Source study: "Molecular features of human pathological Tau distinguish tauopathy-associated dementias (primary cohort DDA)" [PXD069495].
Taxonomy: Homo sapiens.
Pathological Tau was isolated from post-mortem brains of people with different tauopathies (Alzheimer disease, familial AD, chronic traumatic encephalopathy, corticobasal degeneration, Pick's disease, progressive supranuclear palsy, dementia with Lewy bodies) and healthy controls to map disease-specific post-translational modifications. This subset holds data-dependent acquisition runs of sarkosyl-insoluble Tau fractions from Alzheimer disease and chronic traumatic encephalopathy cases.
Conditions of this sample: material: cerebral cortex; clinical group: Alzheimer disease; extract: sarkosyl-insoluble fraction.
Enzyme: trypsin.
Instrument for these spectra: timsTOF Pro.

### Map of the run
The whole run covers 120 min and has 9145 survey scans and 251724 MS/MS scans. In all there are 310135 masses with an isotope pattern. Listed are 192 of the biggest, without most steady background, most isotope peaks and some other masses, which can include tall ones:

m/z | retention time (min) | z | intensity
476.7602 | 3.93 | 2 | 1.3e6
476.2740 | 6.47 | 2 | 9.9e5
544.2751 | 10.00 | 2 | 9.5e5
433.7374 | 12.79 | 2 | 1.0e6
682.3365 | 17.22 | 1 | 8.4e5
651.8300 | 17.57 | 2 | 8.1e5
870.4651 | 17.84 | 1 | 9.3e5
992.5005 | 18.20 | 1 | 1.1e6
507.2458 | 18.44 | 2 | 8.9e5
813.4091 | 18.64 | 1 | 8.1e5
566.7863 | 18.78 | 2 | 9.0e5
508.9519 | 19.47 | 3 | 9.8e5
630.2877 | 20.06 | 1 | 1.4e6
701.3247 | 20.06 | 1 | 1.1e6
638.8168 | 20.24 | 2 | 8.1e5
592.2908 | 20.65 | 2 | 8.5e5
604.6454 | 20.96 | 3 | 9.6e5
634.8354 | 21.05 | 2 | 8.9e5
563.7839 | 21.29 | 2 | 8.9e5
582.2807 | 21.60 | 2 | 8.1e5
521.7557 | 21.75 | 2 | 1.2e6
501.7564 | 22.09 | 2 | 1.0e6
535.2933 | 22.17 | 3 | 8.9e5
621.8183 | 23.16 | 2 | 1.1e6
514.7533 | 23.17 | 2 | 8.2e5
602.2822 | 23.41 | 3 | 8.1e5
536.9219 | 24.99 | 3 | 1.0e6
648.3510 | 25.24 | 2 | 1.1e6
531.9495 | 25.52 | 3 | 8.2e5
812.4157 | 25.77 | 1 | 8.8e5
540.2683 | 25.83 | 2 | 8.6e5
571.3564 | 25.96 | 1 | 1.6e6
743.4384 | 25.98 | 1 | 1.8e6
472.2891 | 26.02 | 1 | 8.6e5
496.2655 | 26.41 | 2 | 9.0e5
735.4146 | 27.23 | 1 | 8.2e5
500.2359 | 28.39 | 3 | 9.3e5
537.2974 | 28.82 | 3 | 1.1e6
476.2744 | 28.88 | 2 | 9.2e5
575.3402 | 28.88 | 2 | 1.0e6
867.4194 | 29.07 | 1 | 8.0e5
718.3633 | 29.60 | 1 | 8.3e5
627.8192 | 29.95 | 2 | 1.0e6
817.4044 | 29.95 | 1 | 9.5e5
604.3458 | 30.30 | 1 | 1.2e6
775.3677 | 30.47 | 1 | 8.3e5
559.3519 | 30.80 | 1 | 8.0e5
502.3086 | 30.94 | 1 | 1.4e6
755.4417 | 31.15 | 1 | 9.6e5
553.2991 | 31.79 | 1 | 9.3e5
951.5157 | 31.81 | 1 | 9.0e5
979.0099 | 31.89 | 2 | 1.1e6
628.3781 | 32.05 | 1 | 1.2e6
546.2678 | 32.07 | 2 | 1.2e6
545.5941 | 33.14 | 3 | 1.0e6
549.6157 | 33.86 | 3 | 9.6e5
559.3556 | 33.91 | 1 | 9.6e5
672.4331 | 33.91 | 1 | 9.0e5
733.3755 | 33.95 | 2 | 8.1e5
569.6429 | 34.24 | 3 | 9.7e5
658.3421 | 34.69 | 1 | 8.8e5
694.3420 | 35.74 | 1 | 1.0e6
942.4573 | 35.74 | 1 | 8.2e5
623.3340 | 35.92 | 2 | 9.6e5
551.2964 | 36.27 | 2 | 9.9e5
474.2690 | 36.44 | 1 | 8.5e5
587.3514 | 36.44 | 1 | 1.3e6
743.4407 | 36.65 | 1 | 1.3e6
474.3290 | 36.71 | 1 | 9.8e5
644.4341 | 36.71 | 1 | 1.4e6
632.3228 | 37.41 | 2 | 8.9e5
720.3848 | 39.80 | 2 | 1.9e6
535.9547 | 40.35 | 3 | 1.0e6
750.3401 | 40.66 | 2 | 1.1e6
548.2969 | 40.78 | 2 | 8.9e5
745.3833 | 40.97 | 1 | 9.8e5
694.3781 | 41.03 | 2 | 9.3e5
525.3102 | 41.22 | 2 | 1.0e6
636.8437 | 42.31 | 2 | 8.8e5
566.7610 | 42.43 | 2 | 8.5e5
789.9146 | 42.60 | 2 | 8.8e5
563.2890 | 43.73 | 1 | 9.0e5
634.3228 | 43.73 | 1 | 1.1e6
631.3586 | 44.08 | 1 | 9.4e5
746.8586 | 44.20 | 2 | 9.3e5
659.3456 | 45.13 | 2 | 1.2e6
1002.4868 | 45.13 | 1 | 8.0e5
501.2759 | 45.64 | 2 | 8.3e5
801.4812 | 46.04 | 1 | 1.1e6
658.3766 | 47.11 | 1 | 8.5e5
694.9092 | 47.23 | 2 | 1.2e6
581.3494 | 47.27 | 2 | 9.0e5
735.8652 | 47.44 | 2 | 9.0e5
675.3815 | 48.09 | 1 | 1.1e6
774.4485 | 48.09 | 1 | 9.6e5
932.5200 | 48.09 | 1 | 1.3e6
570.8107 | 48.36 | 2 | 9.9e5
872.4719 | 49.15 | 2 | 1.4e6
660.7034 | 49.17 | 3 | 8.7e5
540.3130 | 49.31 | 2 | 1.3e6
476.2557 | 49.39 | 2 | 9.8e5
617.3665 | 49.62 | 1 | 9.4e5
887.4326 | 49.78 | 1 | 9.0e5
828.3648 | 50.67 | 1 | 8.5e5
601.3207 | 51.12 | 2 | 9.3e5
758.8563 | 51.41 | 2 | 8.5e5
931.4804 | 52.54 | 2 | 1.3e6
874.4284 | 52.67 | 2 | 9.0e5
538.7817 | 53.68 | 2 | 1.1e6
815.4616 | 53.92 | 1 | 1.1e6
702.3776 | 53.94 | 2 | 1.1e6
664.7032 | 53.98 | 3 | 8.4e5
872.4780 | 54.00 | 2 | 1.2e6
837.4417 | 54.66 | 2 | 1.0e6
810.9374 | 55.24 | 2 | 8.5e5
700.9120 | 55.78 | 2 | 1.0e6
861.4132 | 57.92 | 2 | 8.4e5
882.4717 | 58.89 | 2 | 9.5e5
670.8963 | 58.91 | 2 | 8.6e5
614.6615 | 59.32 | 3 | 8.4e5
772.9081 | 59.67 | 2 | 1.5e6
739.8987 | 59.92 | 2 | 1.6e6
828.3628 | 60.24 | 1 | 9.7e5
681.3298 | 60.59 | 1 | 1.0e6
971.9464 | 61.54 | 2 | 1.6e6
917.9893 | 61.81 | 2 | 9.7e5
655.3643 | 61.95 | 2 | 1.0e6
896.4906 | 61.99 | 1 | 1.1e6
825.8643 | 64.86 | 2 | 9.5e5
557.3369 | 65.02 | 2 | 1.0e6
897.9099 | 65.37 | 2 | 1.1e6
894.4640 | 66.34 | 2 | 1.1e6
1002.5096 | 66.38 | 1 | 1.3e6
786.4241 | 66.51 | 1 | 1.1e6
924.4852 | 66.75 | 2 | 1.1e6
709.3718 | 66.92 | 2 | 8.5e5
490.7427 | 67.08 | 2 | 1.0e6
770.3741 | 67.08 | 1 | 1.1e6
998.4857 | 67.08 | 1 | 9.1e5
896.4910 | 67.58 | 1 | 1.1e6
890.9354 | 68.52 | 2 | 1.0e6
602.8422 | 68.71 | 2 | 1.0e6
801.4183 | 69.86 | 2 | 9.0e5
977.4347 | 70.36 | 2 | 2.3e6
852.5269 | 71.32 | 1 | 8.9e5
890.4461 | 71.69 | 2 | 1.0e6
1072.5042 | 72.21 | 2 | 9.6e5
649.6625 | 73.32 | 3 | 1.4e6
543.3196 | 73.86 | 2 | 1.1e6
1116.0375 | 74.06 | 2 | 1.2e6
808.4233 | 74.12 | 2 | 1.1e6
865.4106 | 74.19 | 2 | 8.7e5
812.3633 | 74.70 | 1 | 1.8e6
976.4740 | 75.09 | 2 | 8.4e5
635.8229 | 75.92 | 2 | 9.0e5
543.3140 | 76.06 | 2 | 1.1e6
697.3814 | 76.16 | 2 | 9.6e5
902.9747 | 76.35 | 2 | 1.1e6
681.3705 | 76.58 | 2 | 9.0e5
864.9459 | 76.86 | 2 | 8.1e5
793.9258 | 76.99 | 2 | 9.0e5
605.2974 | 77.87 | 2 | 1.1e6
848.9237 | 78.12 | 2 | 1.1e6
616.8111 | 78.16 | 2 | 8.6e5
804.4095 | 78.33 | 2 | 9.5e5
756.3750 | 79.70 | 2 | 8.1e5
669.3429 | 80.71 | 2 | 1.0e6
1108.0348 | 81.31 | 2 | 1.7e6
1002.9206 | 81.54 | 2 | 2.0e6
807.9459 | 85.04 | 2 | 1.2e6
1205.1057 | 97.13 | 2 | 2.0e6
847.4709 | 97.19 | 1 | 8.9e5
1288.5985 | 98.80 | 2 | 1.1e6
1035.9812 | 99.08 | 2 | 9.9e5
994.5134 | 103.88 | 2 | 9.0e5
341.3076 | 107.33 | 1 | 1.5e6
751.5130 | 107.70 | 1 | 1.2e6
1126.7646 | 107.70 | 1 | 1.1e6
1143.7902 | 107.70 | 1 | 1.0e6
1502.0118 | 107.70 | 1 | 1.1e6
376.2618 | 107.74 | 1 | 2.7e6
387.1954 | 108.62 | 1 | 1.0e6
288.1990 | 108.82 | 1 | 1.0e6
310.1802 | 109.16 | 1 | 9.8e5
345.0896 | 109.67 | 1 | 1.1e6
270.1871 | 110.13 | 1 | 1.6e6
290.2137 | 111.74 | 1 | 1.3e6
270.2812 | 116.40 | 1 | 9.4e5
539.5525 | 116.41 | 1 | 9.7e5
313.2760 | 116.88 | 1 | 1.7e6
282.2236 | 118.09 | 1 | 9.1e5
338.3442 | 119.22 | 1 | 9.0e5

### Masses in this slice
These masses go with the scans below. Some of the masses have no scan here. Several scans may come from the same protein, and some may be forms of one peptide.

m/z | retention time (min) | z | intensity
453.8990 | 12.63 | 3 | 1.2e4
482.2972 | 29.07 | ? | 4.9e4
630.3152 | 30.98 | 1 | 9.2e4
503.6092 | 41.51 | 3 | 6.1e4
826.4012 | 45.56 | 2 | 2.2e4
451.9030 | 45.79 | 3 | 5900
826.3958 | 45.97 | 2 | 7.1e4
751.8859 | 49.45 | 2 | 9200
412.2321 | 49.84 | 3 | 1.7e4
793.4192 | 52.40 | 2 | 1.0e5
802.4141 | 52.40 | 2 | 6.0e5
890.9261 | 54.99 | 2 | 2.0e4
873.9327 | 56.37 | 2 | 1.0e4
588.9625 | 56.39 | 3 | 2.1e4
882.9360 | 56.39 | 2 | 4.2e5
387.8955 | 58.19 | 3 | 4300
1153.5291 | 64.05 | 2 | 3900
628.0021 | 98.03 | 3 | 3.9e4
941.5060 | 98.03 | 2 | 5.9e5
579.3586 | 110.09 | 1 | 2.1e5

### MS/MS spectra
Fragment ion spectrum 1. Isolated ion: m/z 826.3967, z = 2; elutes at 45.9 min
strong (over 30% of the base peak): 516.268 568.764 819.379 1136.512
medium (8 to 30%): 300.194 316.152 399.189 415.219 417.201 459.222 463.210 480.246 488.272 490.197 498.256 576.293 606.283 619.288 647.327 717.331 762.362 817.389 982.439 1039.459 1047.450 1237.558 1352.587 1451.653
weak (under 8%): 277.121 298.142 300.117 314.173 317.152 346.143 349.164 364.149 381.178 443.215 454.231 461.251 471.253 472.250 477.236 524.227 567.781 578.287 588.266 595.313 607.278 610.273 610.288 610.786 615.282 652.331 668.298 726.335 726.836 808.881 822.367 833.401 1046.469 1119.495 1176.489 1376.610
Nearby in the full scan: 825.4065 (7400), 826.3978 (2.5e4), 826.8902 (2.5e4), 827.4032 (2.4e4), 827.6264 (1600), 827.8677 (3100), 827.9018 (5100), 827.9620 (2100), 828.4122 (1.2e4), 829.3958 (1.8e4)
Peptide call: TVVDTPGYGDAINC(pam)R
Estimated confidence: confident
Protein: Septin-2 (SEPTIN2, Q15019)
Ions assigned: 298.142: int(VDT-H2O); 300.194: b3; 314.173: int(VVD); 316.152: int(VDT); 349.164: y2; 415.219: b4; 463.210: y3; 488.272: a5; 490.197: int(PGYGD); 498.256: b5-H2O; 516.268: b5; 568.764: y10 2+; 576.293: y4; 595.313: b6-H2O; 610.273: y11-H2O 2+; 619.288: y11 2+; 647.327: y5; 652.331: b7-H2O; 668.298: y12-NH3 2+; 717.331: y13-H2O 2+; 726.335: y13 2+; 726.836: y13 2+ isotope; 762.362: y6; 817.389: precursor-H2O 2+; 819.379: y7; 833.401: b8; 982.439: y8; 1039.459: y9; 1119.495: y10-NH3; 1136.512: y10; 1237.558: y11; 1352.587: y12; 1451.653: y13

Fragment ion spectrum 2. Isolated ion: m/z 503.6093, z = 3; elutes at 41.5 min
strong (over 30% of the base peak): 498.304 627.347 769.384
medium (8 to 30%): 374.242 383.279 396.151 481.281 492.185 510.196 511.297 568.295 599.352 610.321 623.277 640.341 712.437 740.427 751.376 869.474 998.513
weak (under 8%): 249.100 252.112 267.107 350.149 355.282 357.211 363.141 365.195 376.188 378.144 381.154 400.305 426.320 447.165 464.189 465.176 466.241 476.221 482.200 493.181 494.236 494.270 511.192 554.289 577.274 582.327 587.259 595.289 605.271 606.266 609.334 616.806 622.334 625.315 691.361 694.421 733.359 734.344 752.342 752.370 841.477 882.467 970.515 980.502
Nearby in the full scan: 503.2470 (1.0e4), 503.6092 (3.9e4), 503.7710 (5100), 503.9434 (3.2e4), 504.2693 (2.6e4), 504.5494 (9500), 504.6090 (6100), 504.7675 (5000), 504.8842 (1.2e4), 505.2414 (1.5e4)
Peptide call: RILDEIEEHNIK
Estimated confidence: confident
Protein: Septin-2 (SEPTIN2, Q15019)
Ions assigned: 249.100: int(EH-H2O); 267.107: int(EH); 355.282: a3; 357.211: y3-NH3; 363.141: int(EHN-H2O); 365.195: int(HNI); 374.242: y3; 376.188: y6-H2O 2+; 381.154: int(EHN); 383.279: b3; 396.151: int(EEH); 481.281: b4-NH3; 494.236: int(EHNI); 494.270: y4-NH3; 498.304: b4; 510.196: int(EEHN); 511.297: y4; 568.295: b9 2+; 599.352: a5; 609.334: b5-H2O; 610.321: b5-NH3; 616.806: b10-NH3 2+; 622.334: y5-H2O; 625.315: b10 2+; 627.347: b5; 640.341: y5; 712.437: a6; 740.427: b6; 751.376: y6-H2O; 752.370: y6-NH3; 769.384: y6; 841.477: a7; 869.474: b7; 882.467: y7; 970.515: a8; 980.502: b8-H2O; 998.513: b8

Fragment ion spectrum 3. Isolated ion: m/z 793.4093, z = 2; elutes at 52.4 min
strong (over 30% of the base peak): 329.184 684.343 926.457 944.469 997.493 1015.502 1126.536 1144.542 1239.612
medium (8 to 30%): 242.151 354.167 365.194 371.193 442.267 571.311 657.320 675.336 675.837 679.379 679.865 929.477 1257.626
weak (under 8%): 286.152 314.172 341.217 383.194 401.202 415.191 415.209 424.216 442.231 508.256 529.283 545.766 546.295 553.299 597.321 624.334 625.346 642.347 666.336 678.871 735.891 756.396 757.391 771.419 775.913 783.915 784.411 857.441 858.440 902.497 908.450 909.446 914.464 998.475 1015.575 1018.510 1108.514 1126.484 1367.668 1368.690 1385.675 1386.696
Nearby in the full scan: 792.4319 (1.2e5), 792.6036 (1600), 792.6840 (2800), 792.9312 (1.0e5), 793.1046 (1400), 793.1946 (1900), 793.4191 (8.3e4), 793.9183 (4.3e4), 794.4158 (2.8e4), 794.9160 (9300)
Peptide call: TVQIEASTVEIEE(-h2o)R
Estimated confidence: tentative
Runners-up: TVQIEAST(-h2o)VEIEER [doubtful]; TVQIEASTVE(-h2o)IEER [doubtful]; TVQIEASTVEIE(-h2o)ER [doubtful]
The site of the modification is ambiguous.
Protein: Septin-2 (SEPTIN2, Q15019)
Ions assigned (best match): 242.151: int(QI); 286.152: y2; 314.172: int(IEA); 329.184: b3; 341.217: int(VQI); 354.167: int(IEE(-h2o)); 371.193: int(QIE); 401.202: int(IEAS); 415.191: y3; 442.231: int(QIEA); 442.267: b4; 508.256: y9 2+; 553.299: b5-H2O; 571.311: b5; 624.334: b6-H2O; 642.347: b6; 657.320: y5; 684.343: y12-H2O 2+; 756.396: y6; 784.411: precursor-H2O 2+; 857.441: y7; 926.457: y8-H2O; 929.477: b9; 944.469: y8; 997.493: y9-H2O; 998.475: y9-NH3; 1015.502: y9; 1126.536: y10-H2O; 1144.542: y10; 1239.612: y11-H2O; 1257.626: y11; 1367.668: y12-H2O; 1368.690: y12-NH3; 1385.675: y12

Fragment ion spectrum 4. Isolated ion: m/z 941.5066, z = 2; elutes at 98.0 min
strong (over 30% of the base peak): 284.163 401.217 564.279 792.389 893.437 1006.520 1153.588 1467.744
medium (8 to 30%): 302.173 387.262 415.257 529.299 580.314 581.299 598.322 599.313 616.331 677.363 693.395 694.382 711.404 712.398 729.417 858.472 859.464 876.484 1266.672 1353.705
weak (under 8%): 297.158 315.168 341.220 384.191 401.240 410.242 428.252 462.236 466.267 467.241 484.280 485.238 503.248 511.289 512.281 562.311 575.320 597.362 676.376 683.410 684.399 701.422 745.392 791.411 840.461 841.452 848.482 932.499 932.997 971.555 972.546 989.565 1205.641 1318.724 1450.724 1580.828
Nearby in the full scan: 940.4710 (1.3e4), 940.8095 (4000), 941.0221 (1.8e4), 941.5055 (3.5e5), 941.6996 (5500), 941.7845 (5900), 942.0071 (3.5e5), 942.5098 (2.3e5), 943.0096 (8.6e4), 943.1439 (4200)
Peptide call: STLINSLFLTDLYPER
Estimated confidence: confident
Protein: Septin-2 (SEPTIN2, Q15019)
Ions assigned: 284.163: b3-H2O; 297.158: int(INS-H2O); 302.173: b3; 315.168: int(INS); 341.220: int(LIN); 384.191: y3-NH3; 387.262: a4; 401.217: y3; 415.257: b4; 428.252: int(LINS); 462.236: int(NSLF); 503.248: int(LYPE); 511.289: b5-H2O; 529.299: b5; 564.279: y4; 598.322: b6-H2O; 616.331: b6; 677.363: y5; 701.422: a7; 711.404: b7-H2O; 729.417: b7; 792.389: y6; 848.482: a8; 858.472: b8-H2O; 859.464: b8-NH3; 876.484: b8; 893.437: y7; 932.499: precursor-H2O 2+; 932.997: precursor-NH3 2+; 971.555: b9-H2O; 972.546: b9-NH3; 989.565: b9; 1006.520: y8; 1153.588: y9; 1205.641: b11; 1266.672: y10; 1318.724: b12; 1353.705: y11; 1450.724: y12-NH3; 1467.744: y12; 1580.828: y13

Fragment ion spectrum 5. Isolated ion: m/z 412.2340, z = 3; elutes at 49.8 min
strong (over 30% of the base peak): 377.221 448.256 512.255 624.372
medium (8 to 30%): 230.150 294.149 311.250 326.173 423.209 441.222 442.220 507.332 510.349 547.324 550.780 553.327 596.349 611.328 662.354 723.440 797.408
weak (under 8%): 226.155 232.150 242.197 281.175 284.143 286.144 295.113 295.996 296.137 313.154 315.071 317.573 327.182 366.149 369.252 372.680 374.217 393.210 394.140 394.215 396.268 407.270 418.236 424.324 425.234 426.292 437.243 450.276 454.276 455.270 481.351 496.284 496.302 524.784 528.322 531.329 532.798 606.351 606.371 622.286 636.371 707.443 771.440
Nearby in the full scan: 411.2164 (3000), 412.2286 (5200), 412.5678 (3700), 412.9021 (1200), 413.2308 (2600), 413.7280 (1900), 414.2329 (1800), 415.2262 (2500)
Peptide call: GLKPLDVAFM(ox)K
Estimated confidence: confident
Protein: Septin-2 (SEPTIN2, Q15019)
Ions assigned: 230.150: y2-CH4SO; 294.149: y2; 326.173: int(PLD); 366.149: int(AFM(ox)); 377.221: y3-CH4SO; 396.268: b4; 423.209: y3-H2O; 441.222: y3; 448.256: y4-CH4SO; 512.255: y4; 532.798: y9 2+; 547.324: y5-CH4SO; 606.371: b6-H2O; 611.328: y5; 624.372: b6; 662.354: y6-CH4SO; 723.440: b7

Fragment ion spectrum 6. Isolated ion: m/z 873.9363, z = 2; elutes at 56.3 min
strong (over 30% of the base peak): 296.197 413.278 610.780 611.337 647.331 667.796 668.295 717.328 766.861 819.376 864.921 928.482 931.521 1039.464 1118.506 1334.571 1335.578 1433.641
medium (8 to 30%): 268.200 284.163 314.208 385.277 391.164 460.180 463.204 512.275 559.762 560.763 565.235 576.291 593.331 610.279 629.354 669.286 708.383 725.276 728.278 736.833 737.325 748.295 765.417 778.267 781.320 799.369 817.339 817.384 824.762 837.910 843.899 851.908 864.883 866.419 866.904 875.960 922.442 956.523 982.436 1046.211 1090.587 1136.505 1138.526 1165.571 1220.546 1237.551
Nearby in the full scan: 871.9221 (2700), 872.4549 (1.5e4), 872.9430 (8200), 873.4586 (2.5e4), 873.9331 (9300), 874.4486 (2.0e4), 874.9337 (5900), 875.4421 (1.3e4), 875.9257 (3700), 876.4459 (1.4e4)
Peptide call: LTVVDT(-h2o)PGYGDAINC(pam)R
Estimated confidence: tentative
Runners-up: LTVVD(-h2o)TPGYGDAINC(pam)R [tentative]
The site of the modification is ambiguous.
Protein: Septin-2 (SEPTIN2, Q15019), if the peptide is right
Ions assigned (best match): 296.197: b3-H2O; 314.208: b3; 385.277: a4; 413.278: b4; 463.204: y3; 559.762: y10-H2O 2+; 576.291: y4; 593.331: b6-H2O; 610.279: y11 2+; 611.337: b6; 647.331: y5; 667.796: y12 2+; 668.295: y12 2+ isotope; 708.383: b7; 717.328: y13 2+; 765.417: b8; 766.861: y14 2+; 817.384: y15 2+; 819.376: y7; 864.921: precursor-H2O 2+; 928.482: b9; 982.436: y8; 1039.464: y9; 1118.506: y10-H2O; 1136.505: y10; 1334.571: y12; 1335.578: y12 isotope; 1433.641: y13

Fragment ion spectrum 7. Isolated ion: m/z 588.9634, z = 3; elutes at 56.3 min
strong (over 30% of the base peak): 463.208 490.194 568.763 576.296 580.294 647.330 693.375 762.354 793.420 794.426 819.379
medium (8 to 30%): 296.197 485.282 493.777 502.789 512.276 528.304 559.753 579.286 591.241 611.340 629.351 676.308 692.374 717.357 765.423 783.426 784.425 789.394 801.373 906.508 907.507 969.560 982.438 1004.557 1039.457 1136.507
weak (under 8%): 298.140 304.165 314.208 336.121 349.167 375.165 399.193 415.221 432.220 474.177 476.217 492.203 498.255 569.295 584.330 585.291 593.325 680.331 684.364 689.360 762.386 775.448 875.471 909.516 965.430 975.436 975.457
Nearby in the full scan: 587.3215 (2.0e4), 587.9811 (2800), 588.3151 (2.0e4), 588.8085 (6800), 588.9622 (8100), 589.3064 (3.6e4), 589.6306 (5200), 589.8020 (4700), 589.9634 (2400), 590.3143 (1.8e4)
Against scan 1, the neutral mass is about 113.09 Da heavier. Shared peaks include scan 1's y4, y5, y6, y7, y8, y9, y10 and y10 2+. Moved by the same mass: scan 1's b4 to 528.304 (b5 here), b5 to 629.351 (b6 here).
Peptide call: LTVVDTPGYGDAINC(pam)R
Estimated confidence: confident
Protein: Septin-2 (SEPTIN2, Q15019)
Ions assigned: 296.197: b3-H2O; 314.208: b3; 336.121: int(YGD); 349.167: y2; 375.165: int(PGYG); 415.221: int(TVVD); 463.208: y3; 490.194: int(PGYGD); 528.304: b5; 559.753: y10-H2O 2+; 568.763: y10 2+; 576.296: y4; 611.340: b6-H2O; 629.351: b6; 647.330: y5; 762.354: y6; 765.423: b8-H2O; 783.426: b8; 784.425: b8 isotope; 801.373: y7-H2O; 819.379: y7; 982.438: y8; 1039.457: y9; 1136.507: y10

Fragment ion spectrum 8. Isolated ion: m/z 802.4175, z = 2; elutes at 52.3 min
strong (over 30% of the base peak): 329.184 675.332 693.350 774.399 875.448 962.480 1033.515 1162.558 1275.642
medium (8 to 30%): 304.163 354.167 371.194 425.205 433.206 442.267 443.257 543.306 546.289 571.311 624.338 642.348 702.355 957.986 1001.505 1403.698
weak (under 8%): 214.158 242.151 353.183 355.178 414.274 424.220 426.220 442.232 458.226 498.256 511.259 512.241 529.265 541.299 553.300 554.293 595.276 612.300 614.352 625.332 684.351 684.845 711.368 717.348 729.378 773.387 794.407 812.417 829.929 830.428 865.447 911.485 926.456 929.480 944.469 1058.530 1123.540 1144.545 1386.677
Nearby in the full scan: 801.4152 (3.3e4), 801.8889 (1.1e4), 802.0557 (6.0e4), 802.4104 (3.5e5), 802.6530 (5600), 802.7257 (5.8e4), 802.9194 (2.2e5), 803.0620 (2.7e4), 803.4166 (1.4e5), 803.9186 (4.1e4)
Peptide call: TVQIEASTVEIEER
Estimated confidence: confident
Protein: Septin-2 (SEPTIN2, Q15019)
Ions assigned: 242.151: int(QI); 304.163: y2; 329.184: b3; 353.183: int(QIE-H2O); 371.194: int(QIE); 414.274: a4; 433.206: y3; 442.232: int(QIEA); 442.267: b4; 529.265: y4-NH3; 546.289: y4; 553.300: b5-H2O; 571.311: b5; 614.352: a6; 624.338: b6-H2O; 642.348: b6; 675.332: y5; 693.350: y12-H2O 2+; 702.355: y12 2+; 711.368: b7-H2O; 729.378: b7; 774.399: y6; 812.417: b8-H2O; 830.428: b8; 875.448: y7; 911.485: b9-H2O; 944.469: y8-H2O; 962.480: y8; 1033.515: y9; 1058.530: b10; 1144.545: y10-H2O; 1162.558: y10; 1275.642: y11; 1386.677: y12-NH3; 1403.698: y12

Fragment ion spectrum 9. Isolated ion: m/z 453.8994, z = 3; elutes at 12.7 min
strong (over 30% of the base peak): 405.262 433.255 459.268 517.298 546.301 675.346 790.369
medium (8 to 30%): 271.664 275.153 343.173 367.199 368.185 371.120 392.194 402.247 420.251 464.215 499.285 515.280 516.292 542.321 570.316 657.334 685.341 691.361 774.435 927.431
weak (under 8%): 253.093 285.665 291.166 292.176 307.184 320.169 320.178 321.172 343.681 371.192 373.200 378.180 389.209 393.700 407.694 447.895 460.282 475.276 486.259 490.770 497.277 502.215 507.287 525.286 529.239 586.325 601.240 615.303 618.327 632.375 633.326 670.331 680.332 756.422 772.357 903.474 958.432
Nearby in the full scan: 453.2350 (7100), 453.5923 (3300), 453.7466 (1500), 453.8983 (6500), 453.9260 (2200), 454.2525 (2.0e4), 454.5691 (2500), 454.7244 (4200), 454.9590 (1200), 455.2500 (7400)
Peptide call: RYLHDESGLNR
Estimated confidence: confident
Protein: Septin-2 (SEPTIN2, Q15019)
Ions assigned: 253.093: int(HD); 285.665: b4 2+; 292.176: a2; 320.169: b2; 343.173: b5 2+; 402.247: y3; 405.262: a3; 407.694: b6 2+; 433.255: b3; 447.895: precursor-H2O 3+; 459.268: y4; 464.215: y8 2+; 529.239: int(YLHD); 542.321: a4; 546.301: y5; 570.316: b4; 657.334: y6-H2O; 675.346: y6; 685.341: b5; 772.357: y7-H2O; 790.369: y7; 927.431: y8; 958.432: b8

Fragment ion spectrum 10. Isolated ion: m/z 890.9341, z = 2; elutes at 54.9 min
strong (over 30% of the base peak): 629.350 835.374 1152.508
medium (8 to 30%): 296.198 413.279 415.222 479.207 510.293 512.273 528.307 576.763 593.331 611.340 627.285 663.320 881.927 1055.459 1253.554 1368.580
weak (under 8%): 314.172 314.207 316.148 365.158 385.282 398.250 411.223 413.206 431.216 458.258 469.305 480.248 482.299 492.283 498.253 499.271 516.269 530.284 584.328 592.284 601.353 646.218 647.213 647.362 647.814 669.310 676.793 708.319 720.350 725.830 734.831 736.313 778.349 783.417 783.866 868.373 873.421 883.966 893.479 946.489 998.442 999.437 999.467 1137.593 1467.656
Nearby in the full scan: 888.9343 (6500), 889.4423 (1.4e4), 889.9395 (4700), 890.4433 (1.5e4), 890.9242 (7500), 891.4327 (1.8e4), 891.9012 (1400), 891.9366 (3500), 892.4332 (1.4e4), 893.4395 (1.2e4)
Peptide call: unidentified

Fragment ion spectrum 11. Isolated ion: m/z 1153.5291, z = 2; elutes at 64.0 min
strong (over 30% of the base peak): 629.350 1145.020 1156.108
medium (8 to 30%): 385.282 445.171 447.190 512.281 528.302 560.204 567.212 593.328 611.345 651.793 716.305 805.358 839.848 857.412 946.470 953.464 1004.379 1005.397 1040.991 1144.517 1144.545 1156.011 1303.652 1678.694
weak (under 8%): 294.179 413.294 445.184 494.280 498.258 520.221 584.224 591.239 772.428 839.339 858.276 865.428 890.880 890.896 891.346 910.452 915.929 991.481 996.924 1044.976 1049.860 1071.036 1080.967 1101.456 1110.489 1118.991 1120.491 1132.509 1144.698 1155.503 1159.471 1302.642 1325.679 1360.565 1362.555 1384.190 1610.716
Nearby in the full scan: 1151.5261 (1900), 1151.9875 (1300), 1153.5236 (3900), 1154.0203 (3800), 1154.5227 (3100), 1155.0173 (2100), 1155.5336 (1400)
Peptide call: LTVVDTPGYGDAINC(pam)RDC(triox)FK
Estimated confidence: tentative
Protein: Septin-2 (SEPTIN2, Q15019), if the peptide is right
Ions assigned: 294.179: y2; 445.171: y3; 528.302: b5; 560.204: y4; 611.345: b6-H2O; 629.350: b6; 716.305: y5; 839.339: y14 2+; 865.428: b16-NH3 2+; 946.470: b9; 996.924: y17 2+; 1004.379: y7; 1144.517: precursor-H2O 2+; 1145.020: precursor-NH3 2+; 1302.642: b13; 1303.652: b13 isotope; 1360.565: y11

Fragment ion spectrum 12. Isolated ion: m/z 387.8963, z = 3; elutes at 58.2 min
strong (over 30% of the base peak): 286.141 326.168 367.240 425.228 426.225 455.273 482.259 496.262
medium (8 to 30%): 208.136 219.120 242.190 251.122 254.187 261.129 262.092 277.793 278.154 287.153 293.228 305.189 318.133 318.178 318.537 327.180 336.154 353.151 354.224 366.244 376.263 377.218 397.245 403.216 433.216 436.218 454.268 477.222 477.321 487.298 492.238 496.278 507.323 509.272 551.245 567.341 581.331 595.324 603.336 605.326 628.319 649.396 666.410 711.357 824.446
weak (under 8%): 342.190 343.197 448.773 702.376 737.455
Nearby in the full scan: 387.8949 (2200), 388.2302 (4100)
Peptide call: LKPLDVAFMK
Estimated confidence: confident
Protein: Septin-2 (SEPTIN2, Q15019)
Ions assigned: 242.190: b2; 261.129: y2-NH3; 278.154: y2; 286.141: int(DVA); 403.216: y7-H2O 2+; 425.228: y3; 454.268: int(KPLD); 496.262: y4; 496.278: int(PLDVA); 567.341: b5; 595.324: y5; 649.396: b6-NH3; 666.410: b6; 737.455: b7

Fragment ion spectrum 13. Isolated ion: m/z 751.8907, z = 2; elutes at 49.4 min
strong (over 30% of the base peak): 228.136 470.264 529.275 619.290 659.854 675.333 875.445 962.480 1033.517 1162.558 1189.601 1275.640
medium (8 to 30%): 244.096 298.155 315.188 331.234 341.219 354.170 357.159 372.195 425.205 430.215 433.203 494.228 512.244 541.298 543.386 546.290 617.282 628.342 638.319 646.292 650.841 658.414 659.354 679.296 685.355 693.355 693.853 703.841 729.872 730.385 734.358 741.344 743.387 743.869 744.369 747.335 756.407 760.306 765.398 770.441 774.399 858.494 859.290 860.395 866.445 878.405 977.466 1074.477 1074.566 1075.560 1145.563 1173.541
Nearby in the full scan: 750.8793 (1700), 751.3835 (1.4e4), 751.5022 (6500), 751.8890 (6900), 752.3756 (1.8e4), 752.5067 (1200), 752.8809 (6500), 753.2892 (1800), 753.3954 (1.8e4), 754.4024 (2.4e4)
Relative to scan 8, this peptide measures about 101.05 Da lighter. Shared peaks include that scan's y4, y5, y6, y7, y8, y9, y10 and y11. Shifted by that mass: that scan's b3 to 228.136 (b2 here), b4 to 341.219 (b3 here), b5 to 470.264 (b4 here), b6 to 541.298 (b5 here).
Peptide call: VQIEASTVEIEER
Estimated confidence: confident
Protein: Septin-2 (SEPTIN2, Q15019)
Ions assigned: 228.136: b2; 341.219: b3; 433.203: y3; 470.264: b4; 541.298: b5; 546.290: y4; 638.319: y11 2+; 675.333: y5; 693.355: y12-H2O 2+; 743.387: precursor-NH3 2+; 774.399: y6; 875.445: y7; 962.480: y8; 1033.517: y9; 1162.558: y10; 1275.640: y11

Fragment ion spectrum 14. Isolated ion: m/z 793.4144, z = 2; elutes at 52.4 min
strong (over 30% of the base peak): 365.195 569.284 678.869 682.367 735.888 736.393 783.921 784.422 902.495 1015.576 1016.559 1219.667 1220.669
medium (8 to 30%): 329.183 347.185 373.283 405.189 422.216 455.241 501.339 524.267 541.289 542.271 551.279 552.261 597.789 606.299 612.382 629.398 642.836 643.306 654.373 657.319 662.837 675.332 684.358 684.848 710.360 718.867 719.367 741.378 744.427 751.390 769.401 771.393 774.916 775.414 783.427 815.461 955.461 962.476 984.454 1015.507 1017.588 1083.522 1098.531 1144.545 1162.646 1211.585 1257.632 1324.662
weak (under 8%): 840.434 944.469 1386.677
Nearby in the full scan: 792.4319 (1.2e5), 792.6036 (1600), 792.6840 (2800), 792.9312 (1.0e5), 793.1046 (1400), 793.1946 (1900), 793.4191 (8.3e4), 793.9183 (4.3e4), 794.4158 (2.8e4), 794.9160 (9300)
Peptide call: TVQIEAST(-h2o)VEIEER
Estimated confidence: doubtful
Runners-up: TVQIEAS(-h2o)TVEIEER [doubtful]
The site of the modification is ambiguous.
Protein: Septin-2 (SEPTIN2, Q15019), if the peptide is right
Ions assigned (best match): 329.183: b3; 657.319: y5-H2O; 675.332: y5; 944.469: y8; 1015.507: y9; 1144.545: y10; 1257.632: y11

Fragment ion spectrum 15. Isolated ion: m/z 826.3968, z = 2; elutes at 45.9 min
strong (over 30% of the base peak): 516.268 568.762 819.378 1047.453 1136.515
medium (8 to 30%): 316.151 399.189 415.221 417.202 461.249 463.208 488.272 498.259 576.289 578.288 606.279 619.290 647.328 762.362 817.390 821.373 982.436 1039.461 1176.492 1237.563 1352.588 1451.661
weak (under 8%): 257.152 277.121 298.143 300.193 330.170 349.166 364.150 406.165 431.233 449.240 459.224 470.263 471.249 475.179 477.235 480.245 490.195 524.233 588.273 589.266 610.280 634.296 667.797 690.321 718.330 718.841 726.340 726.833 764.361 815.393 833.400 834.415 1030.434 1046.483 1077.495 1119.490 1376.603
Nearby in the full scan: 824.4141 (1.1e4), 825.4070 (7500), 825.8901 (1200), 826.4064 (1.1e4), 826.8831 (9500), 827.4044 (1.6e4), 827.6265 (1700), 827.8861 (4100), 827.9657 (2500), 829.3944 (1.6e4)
Same precursor as scan 1 and at about the same time. Shared peaks include scan 1's y9, y10, y10 2+, y11, y11 2+, y12, y13 and y13 2+.
Peptide call: TVVDTPGYGDAINC(pam)R
Estimated confidence: confident
Protein: Septin-2 (SEPTIN2, Q15019)
Ions assigned: 300.193: b3; 316.151: int(VDT); 349.166: y2; 415.221: b4; 463.208: y3; 488.272: a5; 490.195: int(PGYGD); 498.259: b5-H2O; 516.268: b5; 568.762: y10 2+; 576.289: y4; 610.280: y11-H2O 2+; 619.290: y11 2+; 647.328: y5; 667.797: y12-H2O 2+; 726.340: y13 2+; 762.362: y6; 815.393: b8-H2O; 817.390: precursor-H2O 2+; 819.378: y7; 833.400: b8; 982.436: y8; 1039.461: y9; 1119.490: y10-NH3; 1136.515: y10; 1237.563: y11; 1352.588: y12; 1451.661: y13

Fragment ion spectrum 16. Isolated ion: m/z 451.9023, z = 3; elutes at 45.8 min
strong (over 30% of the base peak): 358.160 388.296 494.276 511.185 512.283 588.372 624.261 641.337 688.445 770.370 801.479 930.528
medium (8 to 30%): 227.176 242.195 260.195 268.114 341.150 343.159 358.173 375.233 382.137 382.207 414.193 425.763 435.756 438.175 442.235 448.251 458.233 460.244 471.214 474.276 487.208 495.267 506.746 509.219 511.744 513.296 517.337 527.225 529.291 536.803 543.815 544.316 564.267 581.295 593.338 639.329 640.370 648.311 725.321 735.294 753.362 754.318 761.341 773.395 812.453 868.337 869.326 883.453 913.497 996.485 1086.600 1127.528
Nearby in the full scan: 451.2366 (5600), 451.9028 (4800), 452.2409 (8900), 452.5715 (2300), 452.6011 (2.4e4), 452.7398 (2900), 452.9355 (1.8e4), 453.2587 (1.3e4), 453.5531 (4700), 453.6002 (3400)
Peptide call: ILDEIEEHN(deam)IK
Estimated confidence: confident
Protein: Septin-2 (SEPTIN2, Q15019)
Ions assigned: 227.176: b2; 260.195: y2; 442.235: y7 2+; 494.276: y4-H2O; 506.746: y8 2+; 512.283: y4; 564.267: y9 2+; 641.337: y5; 770.370: y6; 883.453: y7; 1127.528: y9

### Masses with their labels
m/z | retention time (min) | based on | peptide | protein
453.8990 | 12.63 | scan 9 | RYLHDESGLNR | SEPTIN2
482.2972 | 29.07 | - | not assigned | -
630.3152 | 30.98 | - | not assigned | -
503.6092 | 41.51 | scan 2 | RILDEIEEHNIK | SEPTIN2
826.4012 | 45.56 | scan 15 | TVVDTPGYGDAINC(pam)R | SEPTIN2
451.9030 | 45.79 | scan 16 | ILDEIEEHN(deam)IK | SEPTIN2
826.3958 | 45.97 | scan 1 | TVVDTPGYGDAINC(pam)R | SEPTIN2
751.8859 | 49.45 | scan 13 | VQIEASTVEIEER | SEPTIN2
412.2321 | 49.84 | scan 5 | GLKPLDVAFM(ox)K | SEPTIN2
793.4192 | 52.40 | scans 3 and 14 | TVQIEASTVEIEE(-h2o)R (site uncertain) | SEPTIN2
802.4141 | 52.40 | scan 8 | TVQIEASTVEIEER | SEPTIN2
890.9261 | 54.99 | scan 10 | not assigned | -
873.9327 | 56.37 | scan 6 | LTVVDT(-h2o)PGYGDAINC(pam)R (only a guess) | SEPTIN2, if the peptide is right
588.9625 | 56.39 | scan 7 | LTVVDTPGYGDAINC(pam)R | SEPTIN2
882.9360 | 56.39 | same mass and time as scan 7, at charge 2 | LTVVDTPGYGDAINC(pam)R | SEPTIN2
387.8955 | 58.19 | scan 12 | LKPLDVAFMK | SEPTIN2
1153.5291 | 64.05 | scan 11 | LTVVDTPGYGDAINC(pam)RDC(triox)FK (only a guess) | SEPTIN2, if the peptide is right
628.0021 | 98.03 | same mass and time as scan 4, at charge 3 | STLINSLFLTDLYPER | SEPTIN2
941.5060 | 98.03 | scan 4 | STLINSLFLTDLYPER | SEPTIN2
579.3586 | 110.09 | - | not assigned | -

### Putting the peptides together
- Scans 1, 2, 3, 4, 5, 7, 8, 9, 12, 13, 15 and 16: 10 peptides of Septin-2 (SEPTIN2, Q15019). These scans cover residues 51-66, 78-91, 97-112, 128-138, 159-169 and 198-209 of its 361 residues. Scans 6, 11 and 14 may belong here too.